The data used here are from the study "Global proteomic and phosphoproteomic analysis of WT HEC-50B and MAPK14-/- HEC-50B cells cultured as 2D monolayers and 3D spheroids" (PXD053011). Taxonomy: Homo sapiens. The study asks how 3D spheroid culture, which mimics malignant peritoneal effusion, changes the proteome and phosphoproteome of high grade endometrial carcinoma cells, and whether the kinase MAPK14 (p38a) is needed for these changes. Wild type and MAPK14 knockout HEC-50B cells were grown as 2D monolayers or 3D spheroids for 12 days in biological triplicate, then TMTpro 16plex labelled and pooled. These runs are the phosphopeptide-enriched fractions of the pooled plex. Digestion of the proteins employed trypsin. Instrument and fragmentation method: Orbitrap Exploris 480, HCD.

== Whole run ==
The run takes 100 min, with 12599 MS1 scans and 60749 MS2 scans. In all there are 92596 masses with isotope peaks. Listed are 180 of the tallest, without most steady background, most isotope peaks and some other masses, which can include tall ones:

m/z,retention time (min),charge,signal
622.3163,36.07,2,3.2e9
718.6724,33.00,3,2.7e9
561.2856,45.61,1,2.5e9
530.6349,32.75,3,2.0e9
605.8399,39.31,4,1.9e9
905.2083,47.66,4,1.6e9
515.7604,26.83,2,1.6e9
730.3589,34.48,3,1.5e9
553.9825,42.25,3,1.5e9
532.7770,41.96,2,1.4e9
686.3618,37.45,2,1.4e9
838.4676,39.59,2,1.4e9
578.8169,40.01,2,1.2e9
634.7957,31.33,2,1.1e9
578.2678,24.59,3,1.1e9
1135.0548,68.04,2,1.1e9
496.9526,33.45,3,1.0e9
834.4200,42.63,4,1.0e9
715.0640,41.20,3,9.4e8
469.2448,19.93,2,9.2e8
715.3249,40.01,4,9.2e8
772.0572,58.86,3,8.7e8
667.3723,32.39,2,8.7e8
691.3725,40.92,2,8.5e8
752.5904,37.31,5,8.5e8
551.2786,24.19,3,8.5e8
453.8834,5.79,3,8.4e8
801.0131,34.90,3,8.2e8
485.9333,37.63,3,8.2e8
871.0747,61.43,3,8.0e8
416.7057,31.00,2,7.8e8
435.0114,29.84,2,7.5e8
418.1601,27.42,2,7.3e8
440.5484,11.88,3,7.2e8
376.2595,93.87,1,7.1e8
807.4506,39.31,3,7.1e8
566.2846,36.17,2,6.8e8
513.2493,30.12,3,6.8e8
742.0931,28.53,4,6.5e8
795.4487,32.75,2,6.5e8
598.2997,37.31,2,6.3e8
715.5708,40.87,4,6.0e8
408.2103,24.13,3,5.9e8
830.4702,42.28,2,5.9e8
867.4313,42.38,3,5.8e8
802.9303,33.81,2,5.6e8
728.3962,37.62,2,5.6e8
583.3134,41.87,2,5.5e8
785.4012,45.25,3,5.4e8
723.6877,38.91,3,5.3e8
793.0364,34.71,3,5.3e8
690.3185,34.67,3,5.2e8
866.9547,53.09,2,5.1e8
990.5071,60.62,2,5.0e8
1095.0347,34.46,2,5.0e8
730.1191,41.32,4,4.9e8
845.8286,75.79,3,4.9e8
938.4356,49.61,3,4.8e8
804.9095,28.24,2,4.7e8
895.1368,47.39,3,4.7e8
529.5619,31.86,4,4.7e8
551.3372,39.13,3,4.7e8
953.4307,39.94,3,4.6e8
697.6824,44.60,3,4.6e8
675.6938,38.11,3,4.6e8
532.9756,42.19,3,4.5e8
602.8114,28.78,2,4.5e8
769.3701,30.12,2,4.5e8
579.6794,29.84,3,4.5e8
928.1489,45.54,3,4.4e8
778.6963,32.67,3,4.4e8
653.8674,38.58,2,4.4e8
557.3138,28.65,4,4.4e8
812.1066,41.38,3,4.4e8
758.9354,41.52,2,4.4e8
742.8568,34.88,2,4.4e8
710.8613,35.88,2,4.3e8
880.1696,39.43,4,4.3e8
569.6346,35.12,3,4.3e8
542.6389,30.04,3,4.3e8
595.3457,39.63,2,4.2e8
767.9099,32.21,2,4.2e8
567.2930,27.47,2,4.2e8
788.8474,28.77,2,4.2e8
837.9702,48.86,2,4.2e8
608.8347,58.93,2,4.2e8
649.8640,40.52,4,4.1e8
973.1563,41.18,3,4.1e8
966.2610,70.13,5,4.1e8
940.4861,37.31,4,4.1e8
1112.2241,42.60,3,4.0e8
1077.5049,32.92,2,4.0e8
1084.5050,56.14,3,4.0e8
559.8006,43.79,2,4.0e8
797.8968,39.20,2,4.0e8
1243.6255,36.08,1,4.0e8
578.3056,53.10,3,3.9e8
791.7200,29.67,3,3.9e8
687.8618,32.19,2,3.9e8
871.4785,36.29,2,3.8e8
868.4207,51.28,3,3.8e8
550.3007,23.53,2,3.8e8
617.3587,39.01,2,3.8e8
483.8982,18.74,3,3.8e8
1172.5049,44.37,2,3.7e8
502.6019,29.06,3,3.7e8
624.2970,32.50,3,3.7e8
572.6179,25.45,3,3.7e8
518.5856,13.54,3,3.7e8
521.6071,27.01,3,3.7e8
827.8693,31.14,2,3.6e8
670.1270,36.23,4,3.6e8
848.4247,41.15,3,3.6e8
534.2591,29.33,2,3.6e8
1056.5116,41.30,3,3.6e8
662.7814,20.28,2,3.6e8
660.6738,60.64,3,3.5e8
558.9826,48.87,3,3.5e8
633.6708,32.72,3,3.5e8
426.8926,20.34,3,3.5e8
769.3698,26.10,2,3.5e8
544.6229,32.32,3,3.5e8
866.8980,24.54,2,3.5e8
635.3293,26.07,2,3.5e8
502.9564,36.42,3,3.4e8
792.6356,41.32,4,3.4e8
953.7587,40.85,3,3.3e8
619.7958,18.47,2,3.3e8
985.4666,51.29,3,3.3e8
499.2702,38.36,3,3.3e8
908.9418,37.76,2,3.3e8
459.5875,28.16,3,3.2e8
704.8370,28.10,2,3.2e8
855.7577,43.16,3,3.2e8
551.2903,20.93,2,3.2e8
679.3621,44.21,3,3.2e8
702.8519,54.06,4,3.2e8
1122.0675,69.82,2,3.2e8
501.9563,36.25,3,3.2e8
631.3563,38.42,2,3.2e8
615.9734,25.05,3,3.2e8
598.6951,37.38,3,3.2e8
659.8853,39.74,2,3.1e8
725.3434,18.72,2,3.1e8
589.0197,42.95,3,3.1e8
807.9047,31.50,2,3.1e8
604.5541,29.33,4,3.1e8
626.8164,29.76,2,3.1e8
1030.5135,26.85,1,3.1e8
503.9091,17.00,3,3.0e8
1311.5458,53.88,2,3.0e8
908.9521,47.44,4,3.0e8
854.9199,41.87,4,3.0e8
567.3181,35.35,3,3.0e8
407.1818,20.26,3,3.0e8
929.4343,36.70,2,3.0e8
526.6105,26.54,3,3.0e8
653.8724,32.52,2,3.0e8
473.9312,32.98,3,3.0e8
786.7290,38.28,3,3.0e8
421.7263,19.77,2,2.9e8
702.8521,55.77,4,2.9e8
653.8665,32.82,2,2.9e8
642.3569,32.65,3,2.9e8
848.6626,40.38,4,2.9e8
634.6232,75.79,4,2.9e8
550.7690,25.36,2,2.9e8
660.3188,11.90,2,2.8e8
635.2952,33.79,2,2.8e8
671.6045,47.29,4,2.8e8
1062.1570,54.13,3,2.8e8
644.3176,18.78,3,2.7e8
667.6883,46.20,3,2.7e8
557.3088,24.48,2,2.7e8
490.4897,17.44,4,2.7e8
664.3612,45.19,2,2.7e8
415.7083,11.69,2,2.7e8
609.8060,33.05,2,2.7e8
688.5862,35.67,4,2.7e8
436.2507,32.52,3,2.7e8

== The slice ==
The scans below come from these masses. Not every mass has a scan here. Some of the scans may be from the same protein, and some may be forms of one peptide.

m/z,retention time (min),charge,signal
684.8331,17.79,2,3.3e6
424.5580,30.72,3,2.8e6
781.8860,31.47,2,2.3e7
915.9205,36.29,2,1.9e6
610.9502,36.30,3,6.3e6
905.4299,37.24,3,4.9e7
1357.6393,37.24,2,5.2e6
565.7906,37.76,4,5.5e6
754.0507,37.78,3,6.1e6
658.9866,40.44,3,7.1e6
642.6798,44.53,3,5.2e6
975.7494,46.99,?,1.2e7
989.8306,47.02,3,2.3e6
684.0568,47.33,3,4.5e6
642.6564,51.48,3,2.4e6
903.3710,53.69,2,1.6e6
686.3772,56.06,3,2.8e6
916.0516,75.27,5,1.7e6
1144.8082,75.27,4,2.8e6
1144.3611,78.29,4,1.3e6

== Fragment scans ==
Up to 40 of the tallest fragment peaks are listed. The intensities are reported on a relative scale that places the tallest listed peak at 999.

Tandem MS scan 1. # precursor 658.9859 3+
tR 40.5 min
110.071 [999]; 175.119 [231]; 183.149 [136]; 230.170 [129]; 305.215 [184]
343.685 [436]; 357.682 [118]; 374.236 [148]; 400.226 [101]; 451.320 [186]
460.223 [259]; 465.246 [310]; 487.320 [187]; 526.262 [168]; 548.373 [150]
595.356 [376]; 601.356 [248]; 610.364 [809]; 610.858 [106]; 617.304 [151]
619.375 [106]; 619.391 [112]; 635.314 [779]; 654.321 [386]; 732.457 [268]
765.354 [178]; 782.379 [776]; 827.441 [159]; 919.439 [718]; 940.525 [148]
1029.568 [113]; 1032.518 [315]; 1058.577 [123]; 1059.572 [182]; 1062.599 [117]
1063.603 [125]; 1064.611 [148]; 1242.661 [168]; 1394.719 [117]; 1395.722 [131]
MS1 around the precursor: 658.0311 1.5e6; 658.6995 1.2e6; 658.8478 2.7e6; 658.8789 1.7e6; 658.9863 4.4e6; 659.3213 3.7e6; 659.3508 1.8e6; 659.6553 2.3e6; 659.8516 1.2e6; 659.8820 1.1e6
Leading candidate: [+304.2071]-C[+57.0215]ST[+79.9663]PLLHQQYTSR (prob. 75%); [+304.2071]-C[+57.0215]S[+79.9663]TPLLHQQYTSR (prob. 25%)
These differ only in where the modification sits.
Source protein: Chromodomain-helicase-DNA-binding protein 8 (CHD8, Q9HCK8)
Assigned peaks for the first candidate: {"110.071": "imm H", "175.119": "y1", "305.215": "tag ion", "460.223": "y7^2", "465.246": "b1", "526.262": "y4", "635.314": "b3-H3PO4", "654.321": "y5", "765.354": "y6-NH3", "782.379": "y6", "919.439": "y7", "1032.518": "y8", "1242.661": "y10"}

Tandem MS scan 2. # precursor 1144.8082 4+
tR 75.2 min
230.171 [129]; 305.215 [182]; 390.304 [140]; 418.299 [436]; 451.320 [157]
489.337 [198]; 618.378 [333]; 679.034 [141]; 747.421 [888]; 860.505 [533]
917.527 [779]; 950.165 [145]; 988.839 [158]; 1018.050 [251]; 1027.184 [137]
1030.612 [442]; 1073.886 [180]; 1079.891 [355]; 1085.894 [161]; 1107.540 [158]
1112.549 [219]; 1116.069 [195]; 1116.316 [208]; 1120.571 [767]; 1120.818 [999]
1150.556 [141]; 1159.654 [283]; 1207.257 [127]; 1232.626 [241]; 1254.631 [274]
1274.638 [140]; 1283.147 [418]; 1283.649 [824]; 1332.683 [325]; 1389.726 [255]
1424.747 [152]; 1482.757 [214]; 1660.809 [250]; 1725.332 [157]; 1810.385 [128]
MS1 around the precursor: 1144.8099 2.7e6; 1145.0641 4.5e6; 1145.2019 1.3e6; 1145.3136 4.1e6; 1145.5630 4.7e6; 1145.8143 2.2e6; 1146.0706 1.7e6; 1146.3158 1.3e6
Leading candidate: [+304.2071]-IAEEIGIEGS[+79.9663]DDDALVTGEQDEELSRWEQEQIRK[+304.2071] (prob. 90%)
Source protein: PAX3- and PAX7-binding protein 1 (PAXBP1, Q9Y5B6)
Assigned peaks: {"305.215": "tag ion", "390.304": "a1", "418.299": "b1", "451.320": "y1", "489.337": "b2", "618.378": "b3", "679.034": "y13^3", "747.421": "b4", "860.505": "b5", "917.527": "b6", "950.165": "y21^3", "1018.050": "y13^2", "1030.612": "b7", "1159.654": "b8", "1232.626": "y17^2", "1274.638": "y18-NH3^2", "1283.147": "y18^2", "1283.649": "y18^2 13C", "1332.683": "y19^2", "1424.747": "y21^2"}

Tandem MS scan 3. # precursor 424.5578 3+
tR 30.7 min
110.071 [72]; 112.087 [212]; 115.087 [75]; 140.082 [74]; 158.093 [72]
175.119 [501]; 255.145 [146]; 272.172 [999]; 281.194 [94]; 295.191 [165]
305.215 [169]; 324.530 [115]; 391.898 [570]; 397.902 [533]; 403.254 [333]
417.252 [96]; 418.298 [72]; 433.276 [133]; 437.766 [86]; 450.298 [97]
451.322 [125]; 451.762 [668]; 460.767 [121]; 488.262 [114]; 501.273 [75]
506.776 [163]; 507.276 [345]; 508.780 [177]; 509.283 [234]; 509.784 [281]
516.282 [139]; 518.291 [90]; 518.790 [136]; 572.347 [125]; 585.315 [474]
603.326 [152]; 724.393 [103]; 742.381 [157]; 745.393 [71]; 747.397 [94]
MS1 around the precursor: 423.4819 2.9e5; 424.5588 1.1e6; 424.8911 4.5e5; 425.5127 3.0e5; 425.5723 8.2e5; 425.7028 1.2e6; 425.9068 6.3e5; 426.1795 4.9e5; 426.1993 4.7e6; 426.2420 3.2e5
Leading candidate: [+304.2071]-QRPFS[+79.9663]PR (prob. 99%)
Source protein: Leucine zipper protein 1 (LUZP1, Q86V48)
Assigned peaks: {"112.087": "imm R-NH3", "158.093": "y1-NH3", "175.119": "y1", "255.145": "y2-NH3", "272.172": "y2", "295.191": "b2^2", "305.215": "tag ion", "391.898": "parent-H3PO4^3", "417.252": "b4^2", "433.276": "b1", "451.762": "b5-H3PO4^2", "488.262": "y4-H3PO4", "572.347": "b2-NH3", "585.315": "y5-H3PO4"}

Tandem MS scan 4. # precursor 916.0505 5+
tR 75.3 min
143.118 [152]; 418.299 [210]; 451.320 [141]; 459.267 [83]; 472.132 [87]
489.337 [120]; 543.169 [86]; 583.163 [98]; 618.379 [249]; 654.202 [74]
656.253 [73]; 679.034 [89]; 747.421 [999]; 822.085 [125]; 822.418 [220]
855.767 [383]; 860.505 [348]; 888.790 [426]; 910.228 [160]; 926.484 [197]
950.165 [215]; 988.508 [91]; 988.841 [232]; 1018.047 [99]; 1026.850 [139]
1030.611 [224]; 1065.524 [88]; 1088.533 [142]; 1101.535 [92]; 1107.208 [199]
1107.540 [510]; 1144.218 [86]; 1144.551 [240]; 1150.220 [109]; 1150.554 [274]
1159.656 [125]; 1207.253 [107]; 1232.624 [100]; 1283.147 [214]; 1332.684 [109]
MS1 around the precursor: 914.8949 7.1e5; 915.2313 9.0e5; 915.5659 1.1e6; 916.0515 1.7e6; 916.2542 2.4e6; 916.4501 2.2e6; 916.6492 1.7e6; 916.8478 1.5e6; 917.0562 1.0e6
The same neutral mass as scan 2, in a different charge state and at about the same time. Shared peaks include that scan's b8, y1, y13^2, y13^3, y17^2, y18^2, y19^2 and y21^3.
Leading candidate: [+304.2071]-IAEEIGIEGS[+79.9663]DDDALVTGEQDEELSRWEQEQIRK[+304.2071] (prob. 90%)
Source protein: PAX3- and PAX7-binding protein 1 (PAXBP1, Q9Y5B6)
Assigned peaks: {"418.299": "b1", "451.320": "y1", "489.337": "b2", "618.379": "b3", "679.034": "y13^3", "747.421": "b4", "822.085": "y17^3", "822.418": "y17^3 13C", "855.767": "y18^3", "860.505": "b5", "888.790": "y19^3", "926.484": "y20^3", "950.165": "y21^3", "988.508": "y22^3", "988.841": "y22^3 13C", "1018.047": "y13^2", "1026.850": "y23^3", "1030.611": "b7", "1159.656": "b8", "1232.624": "y17^2", "1283.147": "y18^2", "1332.684": "y19^2"}

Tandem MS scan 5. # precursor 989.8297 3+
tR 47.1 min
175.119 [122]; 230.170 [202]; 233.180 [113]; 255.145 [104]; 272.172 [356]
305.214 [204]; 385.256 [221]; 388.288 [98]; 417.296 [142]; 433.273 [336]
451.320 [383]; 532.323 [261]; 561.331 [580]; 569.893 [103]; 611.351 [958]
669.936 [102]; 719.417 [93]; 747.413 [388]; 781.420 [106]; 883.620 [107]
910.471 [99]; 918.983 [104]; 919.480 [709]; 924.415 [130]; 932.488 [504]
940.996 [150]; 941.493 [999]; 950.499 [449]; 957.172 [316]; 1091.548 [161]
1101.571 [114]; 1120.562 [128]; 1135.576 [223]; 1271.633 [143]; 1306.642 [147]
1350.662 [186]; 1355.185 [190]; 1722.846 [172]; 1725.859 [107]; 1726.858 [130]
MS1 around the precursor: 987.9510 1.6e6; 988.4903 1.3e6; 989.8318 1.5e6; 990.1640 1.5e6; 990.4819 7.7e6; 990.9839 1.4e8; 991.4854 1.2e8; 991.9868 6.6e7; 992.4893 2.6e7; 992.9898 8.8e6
Leading candidate: [+304.2071]-QQPS[+79.9663]GSEGEDDDAEAALK[+304.2071]K[+304.2071] (prob. 55%); [+304.2071]-QQPSGS[+79.9663]EGEDDDAEAALK[+304.2071]K[+304.2071] (prob. 35%)
These differ only in where the modification sits.
Source protein: THUMP domain-containing protein 1 (THUMPD1, Q9NXG2)
Assigned peaks for the first candidate: {"305.214": "tag ion", "433.273": "b1", "451.320": "y1", "561.331": "b2", "569.893": "y5^2", "669.936": "y7^2", "883.620": "y2", "957.172": "parent-H3PO4^3"}

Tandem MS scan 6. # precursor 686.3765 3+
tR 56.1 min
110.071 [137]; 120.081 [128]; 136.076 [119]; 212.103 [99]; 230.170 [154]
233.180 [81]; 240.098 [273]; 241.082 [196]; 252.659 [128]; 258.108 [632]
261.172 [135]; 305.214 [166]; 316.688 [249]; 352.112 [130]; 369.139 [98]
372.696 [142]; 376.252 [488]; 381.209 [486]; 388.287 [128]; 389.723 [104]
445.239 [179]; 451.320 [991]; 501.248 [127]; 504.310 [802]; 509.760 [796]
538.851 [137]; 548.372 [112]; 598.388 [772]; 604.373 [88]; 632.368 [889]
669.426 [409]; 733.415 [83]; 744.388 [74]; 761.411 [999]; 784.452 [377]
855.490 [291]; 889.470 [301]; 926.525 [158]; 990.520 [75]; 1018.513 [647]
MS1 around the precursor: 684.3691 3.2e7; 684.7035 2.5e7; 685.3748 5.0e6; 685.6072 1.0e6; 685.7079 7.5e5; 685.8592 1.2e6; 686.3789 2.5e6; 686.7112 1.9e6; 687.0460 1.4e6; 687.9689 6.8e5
Leading candidate: [+304.2071]-AQQEQELAADAFK[+304.2071] (prob. 99%)
Source protein: Glucosidase 2 subunit beta (PRKCSH, P14314)
Assigned peaks: {"120.081": "imm F", "240.098": "int(QE-H2O)", "258.108": "int(QE)", "305.214": "tag ion", "376.252": "b1", "451.320": "y1", "504.310": "b2", "598.388": "y2", "604.373": "a3", "632.368": "b3", "669.426": "y3", "733.415": "a4", "744.388": "b4-NH3", "761.411": "b4", "784.452": "y4", "855.490": "y5", "889.470": "b5", "926.525": "y6", "990.520": "a6", "1018.513": "b6"}

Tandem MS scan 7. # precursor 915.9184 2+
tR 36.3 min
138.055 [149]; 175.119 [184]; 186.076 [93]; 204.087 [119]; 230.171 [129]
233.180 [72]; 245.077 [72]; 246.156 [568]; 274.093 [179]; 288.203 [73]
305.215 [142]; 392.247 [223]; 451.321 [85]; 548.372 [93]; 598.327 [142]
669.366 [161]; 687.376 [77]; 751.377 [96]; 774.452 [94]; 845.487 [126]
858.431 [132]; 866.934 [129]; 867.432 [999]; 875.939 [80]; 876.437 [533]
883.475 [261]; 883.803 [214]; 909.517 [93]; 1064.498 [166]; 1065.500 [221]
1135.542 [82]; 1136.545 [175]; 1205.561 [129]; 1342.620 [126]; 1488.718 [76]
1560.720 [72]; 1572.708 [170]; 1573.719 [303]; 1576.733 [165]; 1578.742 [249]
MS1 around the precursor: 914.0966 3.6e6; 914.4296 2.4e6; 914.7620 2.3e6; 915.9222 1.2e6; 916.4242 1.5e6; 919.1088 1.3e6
Leading candidate: [+304.2071]-SHS[+79.9663]APSEVGFSDAR (prob. 90%)
Source protein: Leucine zipper protein 1 (LUZP1, Q86V48)
Assigned peaks: {"175.119": "y1", "246.156": "y2", "305.215": "tag ion", "392.247": "b1", "598.327": "b3-H3PO4", "669.366": "b4-H3PO4", "751.377": "y7", "866.934": "parent-H3PO4^2", "1064.498": "y10", "1065.500": "y10 13C", "1135.542": "y11"}

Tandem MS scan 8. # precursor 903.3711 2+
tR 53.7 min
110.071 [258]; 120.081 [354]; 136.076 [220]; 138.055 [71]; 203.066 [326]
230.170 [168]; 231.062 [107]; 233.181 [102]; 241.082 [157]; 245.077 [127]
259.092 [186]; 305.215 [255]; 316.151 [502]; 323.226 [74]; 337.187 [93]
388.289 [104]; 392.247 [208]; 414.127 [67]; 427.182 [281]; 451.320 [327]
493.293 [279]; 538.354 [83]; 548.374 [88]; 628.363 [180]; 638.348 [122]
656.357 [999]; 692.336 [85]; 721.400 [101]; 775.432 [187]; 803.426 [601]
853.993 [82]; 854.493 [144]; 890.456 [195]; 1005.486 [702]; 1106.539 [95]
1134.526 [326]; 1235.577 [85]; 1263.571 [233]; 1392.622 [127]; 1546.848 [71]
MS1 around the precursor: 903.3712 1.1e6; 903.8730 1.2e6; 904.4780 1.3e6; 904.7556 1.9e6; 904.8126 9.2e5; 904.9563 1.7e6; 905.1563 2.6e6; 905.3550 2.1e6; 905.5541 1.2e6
Leading candidate: [+304.2071]-STYFSDEEELS[+79.9663]D (prob. 99%)
Source protein: Zinc finger CCHC-type and RNA-binding motif-containing protein 1 (ZCRB1, Q8TBF4)
Assigned peaks: {"120.081": "imm F", "136.076": "imm Y", "203.066": "y2-H3PO4", "241.082": "int(EE-H2O)", "245.077": "int(DE)", "259.092": "int(EE)", "305.215": "tag ion", "316.151": "y3-H3PO4", "392.247": "b1", "414.127": "y3", "493.293": "b2", "628.363": "a3", "638.348": "b3-H2O", "656.357": "b3", "775.432": "a4", "803.426": "b4", "890.456": "b5", "1005.486": "b6", "1106.539": "a7", "1134.526": "b7", "1235.577": "a8", "1263.571": "b8", "1392.622": "b9"}

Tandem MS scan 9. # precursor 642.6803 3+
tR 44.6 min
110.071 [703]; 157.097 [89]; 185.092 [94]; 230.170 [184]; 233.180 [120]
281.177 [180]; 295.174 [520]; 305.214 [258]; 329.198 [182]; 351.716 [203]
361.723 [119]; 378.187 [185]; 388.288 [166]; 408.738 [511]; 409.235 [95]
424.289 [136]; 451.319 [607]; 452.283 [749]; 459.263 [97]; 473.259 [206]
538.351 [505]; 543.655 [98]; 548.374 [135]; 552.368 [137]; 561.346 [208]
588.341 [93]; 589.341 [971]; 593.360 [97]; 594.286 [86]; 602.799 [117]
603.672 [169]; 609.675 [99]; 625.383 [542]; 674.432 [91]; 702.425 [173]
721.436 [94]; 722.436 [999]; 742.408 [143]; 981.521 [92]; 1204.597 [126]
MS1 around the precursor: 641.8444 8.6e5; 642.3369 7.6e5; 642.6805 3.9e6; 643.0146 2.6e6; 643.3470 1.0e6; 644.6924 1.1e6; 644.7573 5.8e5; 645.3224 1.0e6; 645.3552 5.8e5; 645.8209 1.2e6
Leading candidate: [+304.2071]-FHLNESGDPSSK[+304.2071] (prob. 99%)
Source protein: Protein SET (SET, Q01105) (or a close relative)
Assigned peaks: {"110.071": "imm H", "157.097": "int(PS-CO)", "185.092": "int(PS)", "295.174": "b2^2", "305.214": "tag ion", "351.716": "b3^2", "361.723": "y4^2", "408.738": "b4^2", "424.289": "a1", "451.319": "y1", "452.283": "b1", "473.259": "b5^2", "538.351": "y2", "561.346": "a2", "589.341": "b2", "594.286": "b8-NH3^2", "602.799": "b8^2", "625.383": "y3", "674.432": "a3", "702.425": "b3", "722.436": "y4", "981.521": "y7", "1204.597": "b8"}

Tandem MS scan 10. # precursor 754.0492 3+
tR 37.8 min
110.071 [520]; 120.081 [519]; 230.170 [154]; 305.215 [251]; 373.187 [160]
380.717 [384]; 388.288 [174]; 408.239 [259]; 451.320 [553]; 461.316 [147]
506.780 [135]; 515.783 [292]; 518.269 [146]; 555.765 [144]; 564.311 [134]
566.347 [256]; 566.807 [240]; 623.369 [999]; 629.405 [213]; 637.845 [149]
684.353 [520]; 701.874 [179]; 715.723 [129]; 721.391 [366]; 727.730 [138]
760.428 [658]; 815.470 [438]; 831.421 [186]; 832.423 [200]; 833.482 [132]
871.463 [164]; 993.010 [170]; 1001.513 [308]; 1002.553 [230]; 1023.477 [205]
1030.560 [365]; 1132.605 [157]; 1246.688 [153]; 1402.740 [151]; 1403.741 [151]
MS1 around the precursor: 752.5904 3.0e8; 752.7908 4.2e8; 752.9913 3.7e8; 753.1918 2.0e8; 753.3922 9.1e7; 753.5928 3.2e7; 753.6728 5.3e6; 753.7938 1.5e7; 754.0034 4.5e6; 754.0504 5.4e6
Leading candidate: [+304.2071]-RVS[+79.9663]ADSQPFQHGDK[+304.2071] (prob. 95%); [+304.2071]-RVSADS[+79.9663]QPFQHGDK[+304.2071] (prob. 5%)
These differ only in where the modification sits.
Source protein: E3 ubiquitin-protein ligase MIB2 (MIB2, Q96AX9)
Assigned peaks for the first candidate: {"110.071": "imm H", "120.081": "imm F", "305.215": "tag ion", "373.187": "int(QPF)", "380.717": "y4^2", "408.239": "b5-H3PO4^2", "451.320": "y1", "461.316": "b1", "515.783": "b7-H3PO4^2", "555.765": "b7-H2O^2", "564.311": "b8-H3PO4^2", "566.347": "y2", "566.807": "y7^2", "623.369": "y3", "629.405": "b3-H3PO4", "637.845": "b9-H3PO4^2", "701.874": "b10-H3PO4^2", "721.391": "parent-H3PO4^3", "760.428": "y4", "815.470": "b5-H3PO4", "871.463": "y5-NH3", "1030.560": "b7-H3PO4", "1132.605": "y7", "1402.740": "b10-H3PO4", "1403.741": "b10-H3PO4 13C"}

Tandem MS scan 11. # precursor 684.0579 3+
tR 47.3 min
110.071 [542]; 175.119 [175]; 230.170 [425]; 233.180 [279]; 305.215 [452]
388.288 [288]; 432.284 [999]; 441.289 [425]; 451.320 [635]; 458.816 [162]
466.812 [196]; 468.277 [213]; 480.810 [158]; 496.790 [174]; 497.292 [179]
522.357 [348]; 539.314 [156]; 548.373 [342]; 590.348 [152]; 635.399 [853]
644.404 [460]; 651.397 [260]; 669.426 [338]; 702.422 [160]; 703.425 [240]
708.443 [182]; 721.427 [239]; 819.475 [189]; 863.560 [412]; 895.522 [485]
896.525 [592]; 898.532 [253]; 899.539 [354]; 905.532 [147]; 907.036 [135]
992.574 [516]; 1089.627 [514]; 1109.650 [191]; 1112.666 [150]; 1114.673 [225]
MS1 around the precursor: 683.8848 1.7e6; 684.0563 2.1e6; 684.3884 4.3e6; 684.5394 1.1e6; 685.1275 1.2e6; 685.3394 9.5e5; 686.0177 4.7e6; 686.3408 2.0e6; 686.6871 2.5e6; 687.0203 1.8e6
Leading candidate: [+304.2071]-GK[+304.2071]S[+79.9663]PPPEFAK[+304.2071] (prob. 99%)
Source protein: Importin subunit alpha-5 (KPNA1, P52294)
Assigned peaks: {"305.215": "tag ion", "432.284": "b3-H3PO4^2", "451.320": "y1", "480.810": "b4-H3PO4^2", "496.790": "y6^2", "497.292": "y6^2 13C", "522.357": "y2", "651.397": "parent-H3PO4^3", "669.426": "y3", "863.560": "b3-H3PO4", "895.522": "y5", "992.574": "y6", "1089.627": "y7"}

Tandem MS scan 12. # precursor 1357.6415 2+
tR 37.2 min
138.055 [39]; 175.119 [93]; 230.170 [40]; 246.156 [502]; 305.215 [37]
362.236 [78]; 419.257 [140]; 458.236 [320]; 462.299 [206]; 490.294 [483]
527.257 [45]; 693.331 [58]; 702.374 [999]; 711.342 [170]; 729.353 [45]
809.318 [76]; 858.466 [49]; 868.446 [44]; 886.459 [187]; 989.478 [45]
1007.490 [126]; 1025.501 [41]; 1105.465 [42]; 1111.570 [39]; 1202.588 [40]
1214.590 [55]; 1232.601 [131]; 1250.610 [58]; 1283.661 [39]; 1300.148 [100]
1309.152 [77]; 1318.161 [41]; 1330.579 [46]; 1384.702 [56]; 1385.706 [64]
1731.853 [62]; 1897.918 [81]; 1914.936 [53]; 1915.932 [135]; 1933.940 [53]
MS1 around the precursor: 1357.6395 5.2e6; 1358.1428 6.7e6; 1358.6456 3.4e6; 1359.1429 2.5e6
Leading candidate: [+304.2071]-GGAPDPSPGATATPGAPAQPSS[+79.9663]PDAR (prob. 98%)
Source protein: Zinc finger and BTB domain-containing protein 7A (ZBTB7A, O95365)
Assigned peaks: {"175.119": "y1", "246.156": "y2", "305.215": "tag ion", "362.236": "b1", "419.257": "b2", "458.236": "y4", "462.299": "a3", "490.294": "b3", "527.257": "y5-H3PO4", "702.374": "b5", "711.342": "y7-H3PO4", "809.318": "y7", "858.466": "a7", "868.446": "b7-H2O", "886.459": "b7", "1007.490": "y10-H3PO4", "1105.465": "y10", "1111.570": "b10", "1232.601": "y13-H3PO4", "1283.661": "b12", "1330.579": "y13", "1384.702": "b13", "1385.706": "b13 13C", "1914.936": "y21-H3PO4"}

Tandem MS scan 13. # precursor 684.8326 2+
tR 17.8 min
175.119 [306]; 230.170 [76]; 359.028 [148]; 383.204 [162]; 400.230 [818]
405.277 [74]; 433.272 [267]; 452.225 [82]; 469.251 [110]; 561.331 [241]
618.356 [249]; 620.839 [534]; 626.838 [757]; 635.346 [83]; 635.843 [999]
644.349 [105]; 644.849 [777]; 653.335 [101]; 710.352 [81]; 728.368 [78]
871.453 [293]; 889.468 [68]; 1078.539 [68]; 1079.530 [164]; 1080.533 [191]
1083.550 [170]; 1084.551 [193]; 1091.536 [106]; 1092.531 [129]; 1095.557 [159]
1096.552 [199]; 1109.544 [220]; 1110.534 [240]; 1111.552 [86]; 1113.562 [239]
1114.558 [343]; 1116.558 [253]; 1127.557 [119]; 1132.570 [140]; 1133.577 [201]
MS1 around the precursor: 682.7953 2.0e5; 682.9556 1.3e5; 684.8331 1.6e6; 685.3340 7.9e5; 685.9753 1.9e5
Leading candidate: [+304.2071]-QQGPSS[+79.9663]PQR (prob. 95%)
Source protein: Mitogen-activated protein kinase-binding protein 1 (MAPKBP1, O60336)
Assigned peaks: {"175.119": "y1", "383.204": "y3-NH3", "400.230": "y3", "405.277": "a1", "433.272": "b1", "469.251": "y4-H3PO4", "561.331": "b2", "618.356": "b3", "635.843": "parent-H3PO4^2", "653.335": "y6-H3PO4", "710.352": "y7-H3PO4", "871.453": "b6-H3PO4"}

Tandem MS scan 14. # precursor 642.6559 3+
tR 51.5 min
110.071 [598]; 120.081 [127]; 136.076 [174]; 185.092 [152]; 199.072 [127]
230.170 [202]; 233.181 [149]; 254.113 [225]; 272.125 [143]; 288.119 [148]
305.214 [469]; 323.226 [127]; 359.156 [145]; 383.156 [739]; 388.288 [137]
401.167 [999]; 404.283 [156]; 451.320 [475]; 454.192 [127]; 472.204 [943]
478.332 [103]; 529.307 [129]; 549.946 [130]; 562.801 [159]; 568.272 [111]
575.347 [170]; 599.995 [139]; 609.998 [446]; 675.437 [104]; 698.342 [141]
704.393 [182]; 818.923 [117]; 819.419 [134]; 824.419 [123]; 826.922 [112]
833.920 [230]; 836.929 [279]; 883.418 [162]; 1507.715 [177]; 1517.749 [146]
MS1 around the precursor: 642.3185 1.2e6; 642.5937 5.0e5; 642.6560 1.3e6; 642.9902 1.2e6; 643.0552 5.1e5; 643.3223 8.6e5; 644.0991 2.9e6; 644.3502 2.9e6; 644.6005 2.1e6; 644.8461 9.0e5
Leading candidate: no reliable match

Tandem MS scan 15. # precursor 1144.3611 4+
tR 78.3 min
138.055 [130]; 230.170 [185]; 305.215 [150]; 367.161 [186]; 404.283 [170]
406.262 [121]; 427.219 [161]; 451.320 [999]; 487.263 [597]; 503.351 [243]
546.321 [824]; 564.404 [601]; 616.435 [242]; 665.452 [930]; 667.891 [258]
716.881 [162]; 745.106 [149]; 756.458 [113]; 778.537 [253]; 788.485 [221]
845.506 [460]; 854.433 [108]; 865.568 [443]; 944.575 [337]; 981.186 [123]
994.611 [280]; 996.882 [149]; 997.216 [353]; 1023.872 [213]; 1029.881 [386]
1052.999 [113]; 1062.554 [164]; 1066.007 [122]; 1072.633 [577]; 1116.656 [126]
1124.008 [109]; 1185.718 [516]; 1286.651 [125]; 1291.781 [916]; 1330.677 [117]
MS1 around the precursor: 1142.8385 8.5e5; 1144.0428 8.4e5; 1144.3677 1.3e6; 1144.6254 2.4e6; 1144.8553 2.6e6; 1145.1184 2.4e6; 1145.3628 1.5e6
Leading candidate: [+304.2071]-TAS[+79.9663]PLPLRPDAPVEK[+304.2071]S[+79.9663]PEETATQVPSLESLTLK[+304.2071] (prob. 70%); [+304.2071]-TAS[+79.9663]PLPLRPDAPVEK[+304.2071]SPEET[+79.9663]ATQVPSLESLTLK[+304.2071] (prob. 10%); [+304.2071]-TAS[+79.9663]PLPLRPDAPVEK[+304.2071]SPEETAT[+79.9663]QVPSLESLTLK[+304.2071] (prob. 10%)
These differ only in where the modification sits.
Source protein: Chromodomain-helicase-DNA-binding protein 8 (CHD8, Q9HCK8)
Assigned peaks for the first candidate: {"305.215": "tag ion", "406.262": "b1", "427.219": "int(PSLE)", "451.320": "y1", "546.321": "b3-H3PO4", "564.404": "y2", "665.452": "y3", "667.891": "b10-H3PO4^2", "716.881": "b10^2", "756.458": "b5-H3PO4", "778.537": "y4", "854.433": "b5", "865.568": "y5", "994.611": "y6", "1291.781": "y9"}

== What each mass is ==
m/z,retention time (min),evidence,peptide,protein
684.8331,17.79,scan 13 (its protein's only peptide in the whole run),[+304.2071]-QQGPSS[+79.9663]PQR,MAPKBP1 (rests on one peptide)
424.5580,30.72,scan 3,[+304.2071]-QRPFS[+79.9663]PR,LUZP1
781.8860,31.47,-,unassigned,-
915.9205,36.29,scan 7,[+304.2071]-SHS[+79.9663]APSEVGFSDAR,LUZP1
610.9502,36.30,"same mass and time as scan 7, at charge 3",[+304.2071]-SHS[+79.9663]APSEVGFSDAR,LUZP1
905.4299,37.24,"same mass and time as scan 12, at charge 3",[+304.2071]-GGAPDPSPGATATPGAPAQPSS[+79.9663]PDAR,ZBTB7A
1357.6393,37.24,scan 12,[+304.2071]-GGAPDPSPGATATPGAPAQPSS[+79.9663]PDAR,ZBTB7A
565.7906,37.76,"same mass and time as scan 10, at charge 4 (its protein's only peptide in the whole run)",[+304.2071]-RVS[+79.9663]ADSQPFQHGDK[+304.2071] (site uncertain),MIB2 (rests on one peptide)
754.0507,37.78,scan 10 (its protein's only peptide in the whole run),[+304.2071]-RVS[+79.9663]ADSQPFQHGDK[+304.2071] (site uncertain),MIB2 (rests on one peptide)
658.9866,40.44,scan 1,[+304.2071]-C[+57.0215]ST[+79.9663]PLLHQQYTSR (site uncertain),CHD8
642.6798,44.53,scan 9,[+304.2071]-FHLNESGDPSSK[+304.2071],SET (or a close relative)
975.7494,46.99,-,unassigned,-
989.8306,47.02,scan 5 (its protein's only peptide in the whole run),[+304.2071]-QQPS[+79.9663]GSEGEDDDAEAALK[+304.2071]K[+304.2071] (site uncertain),THUMPD1 (rests on one peptide)
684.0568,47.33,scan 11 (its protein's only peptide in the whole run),[+304.2071]-GK[+304.2071]S[+79.9663]PPPEFAK[+304.2071],KPNA1 (rests on one peptide)
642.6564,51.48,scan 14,unassigned,-
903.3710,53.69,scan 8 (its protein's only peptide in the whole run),[+304.2071]-STYFSDEEELS[+79.9663]D,ZCRB1 (rests on one peptide)
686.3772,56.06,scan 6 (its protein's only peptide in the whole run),[+304.2071]-AQQEQELAADAFK[+304.2071],PRKCSH (rests on one peptide)
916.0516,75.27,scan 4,[+304.2071]-IAEEIGIEGS[+79.9663]DDDALVTGEQDEELSRWEQEQIRK[+304.2071],PAXBP1
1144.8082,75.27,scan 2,[+304.2071]-IAEEIGIEGS[+79.9663]DDDALVTGEQDEELSRWEQEQIRK[+304.2071],PAXBP1
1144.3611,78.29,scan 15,[+304.2071]-TAS[+79.9663]PLPLRPDAPVEK[+304.2071]S[+79.9663]PEETATQVPSLESLTLK[+304.2071] (site uncertain),CHD8

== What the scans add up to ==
- Scans 1 and 15: 2 peptides of Chromodomain-helicase-DNA-binding protein 8 (CHD8, Q9HCK8). These scans cover residues 1980-2025 of its 2581 residues.
- Scans 3 and 7: 2 peptides of Leucine zipper protein 1 (LUZP1, Q86V48). These scans cover residues 741-747 and 903-916 of its 1076 residues.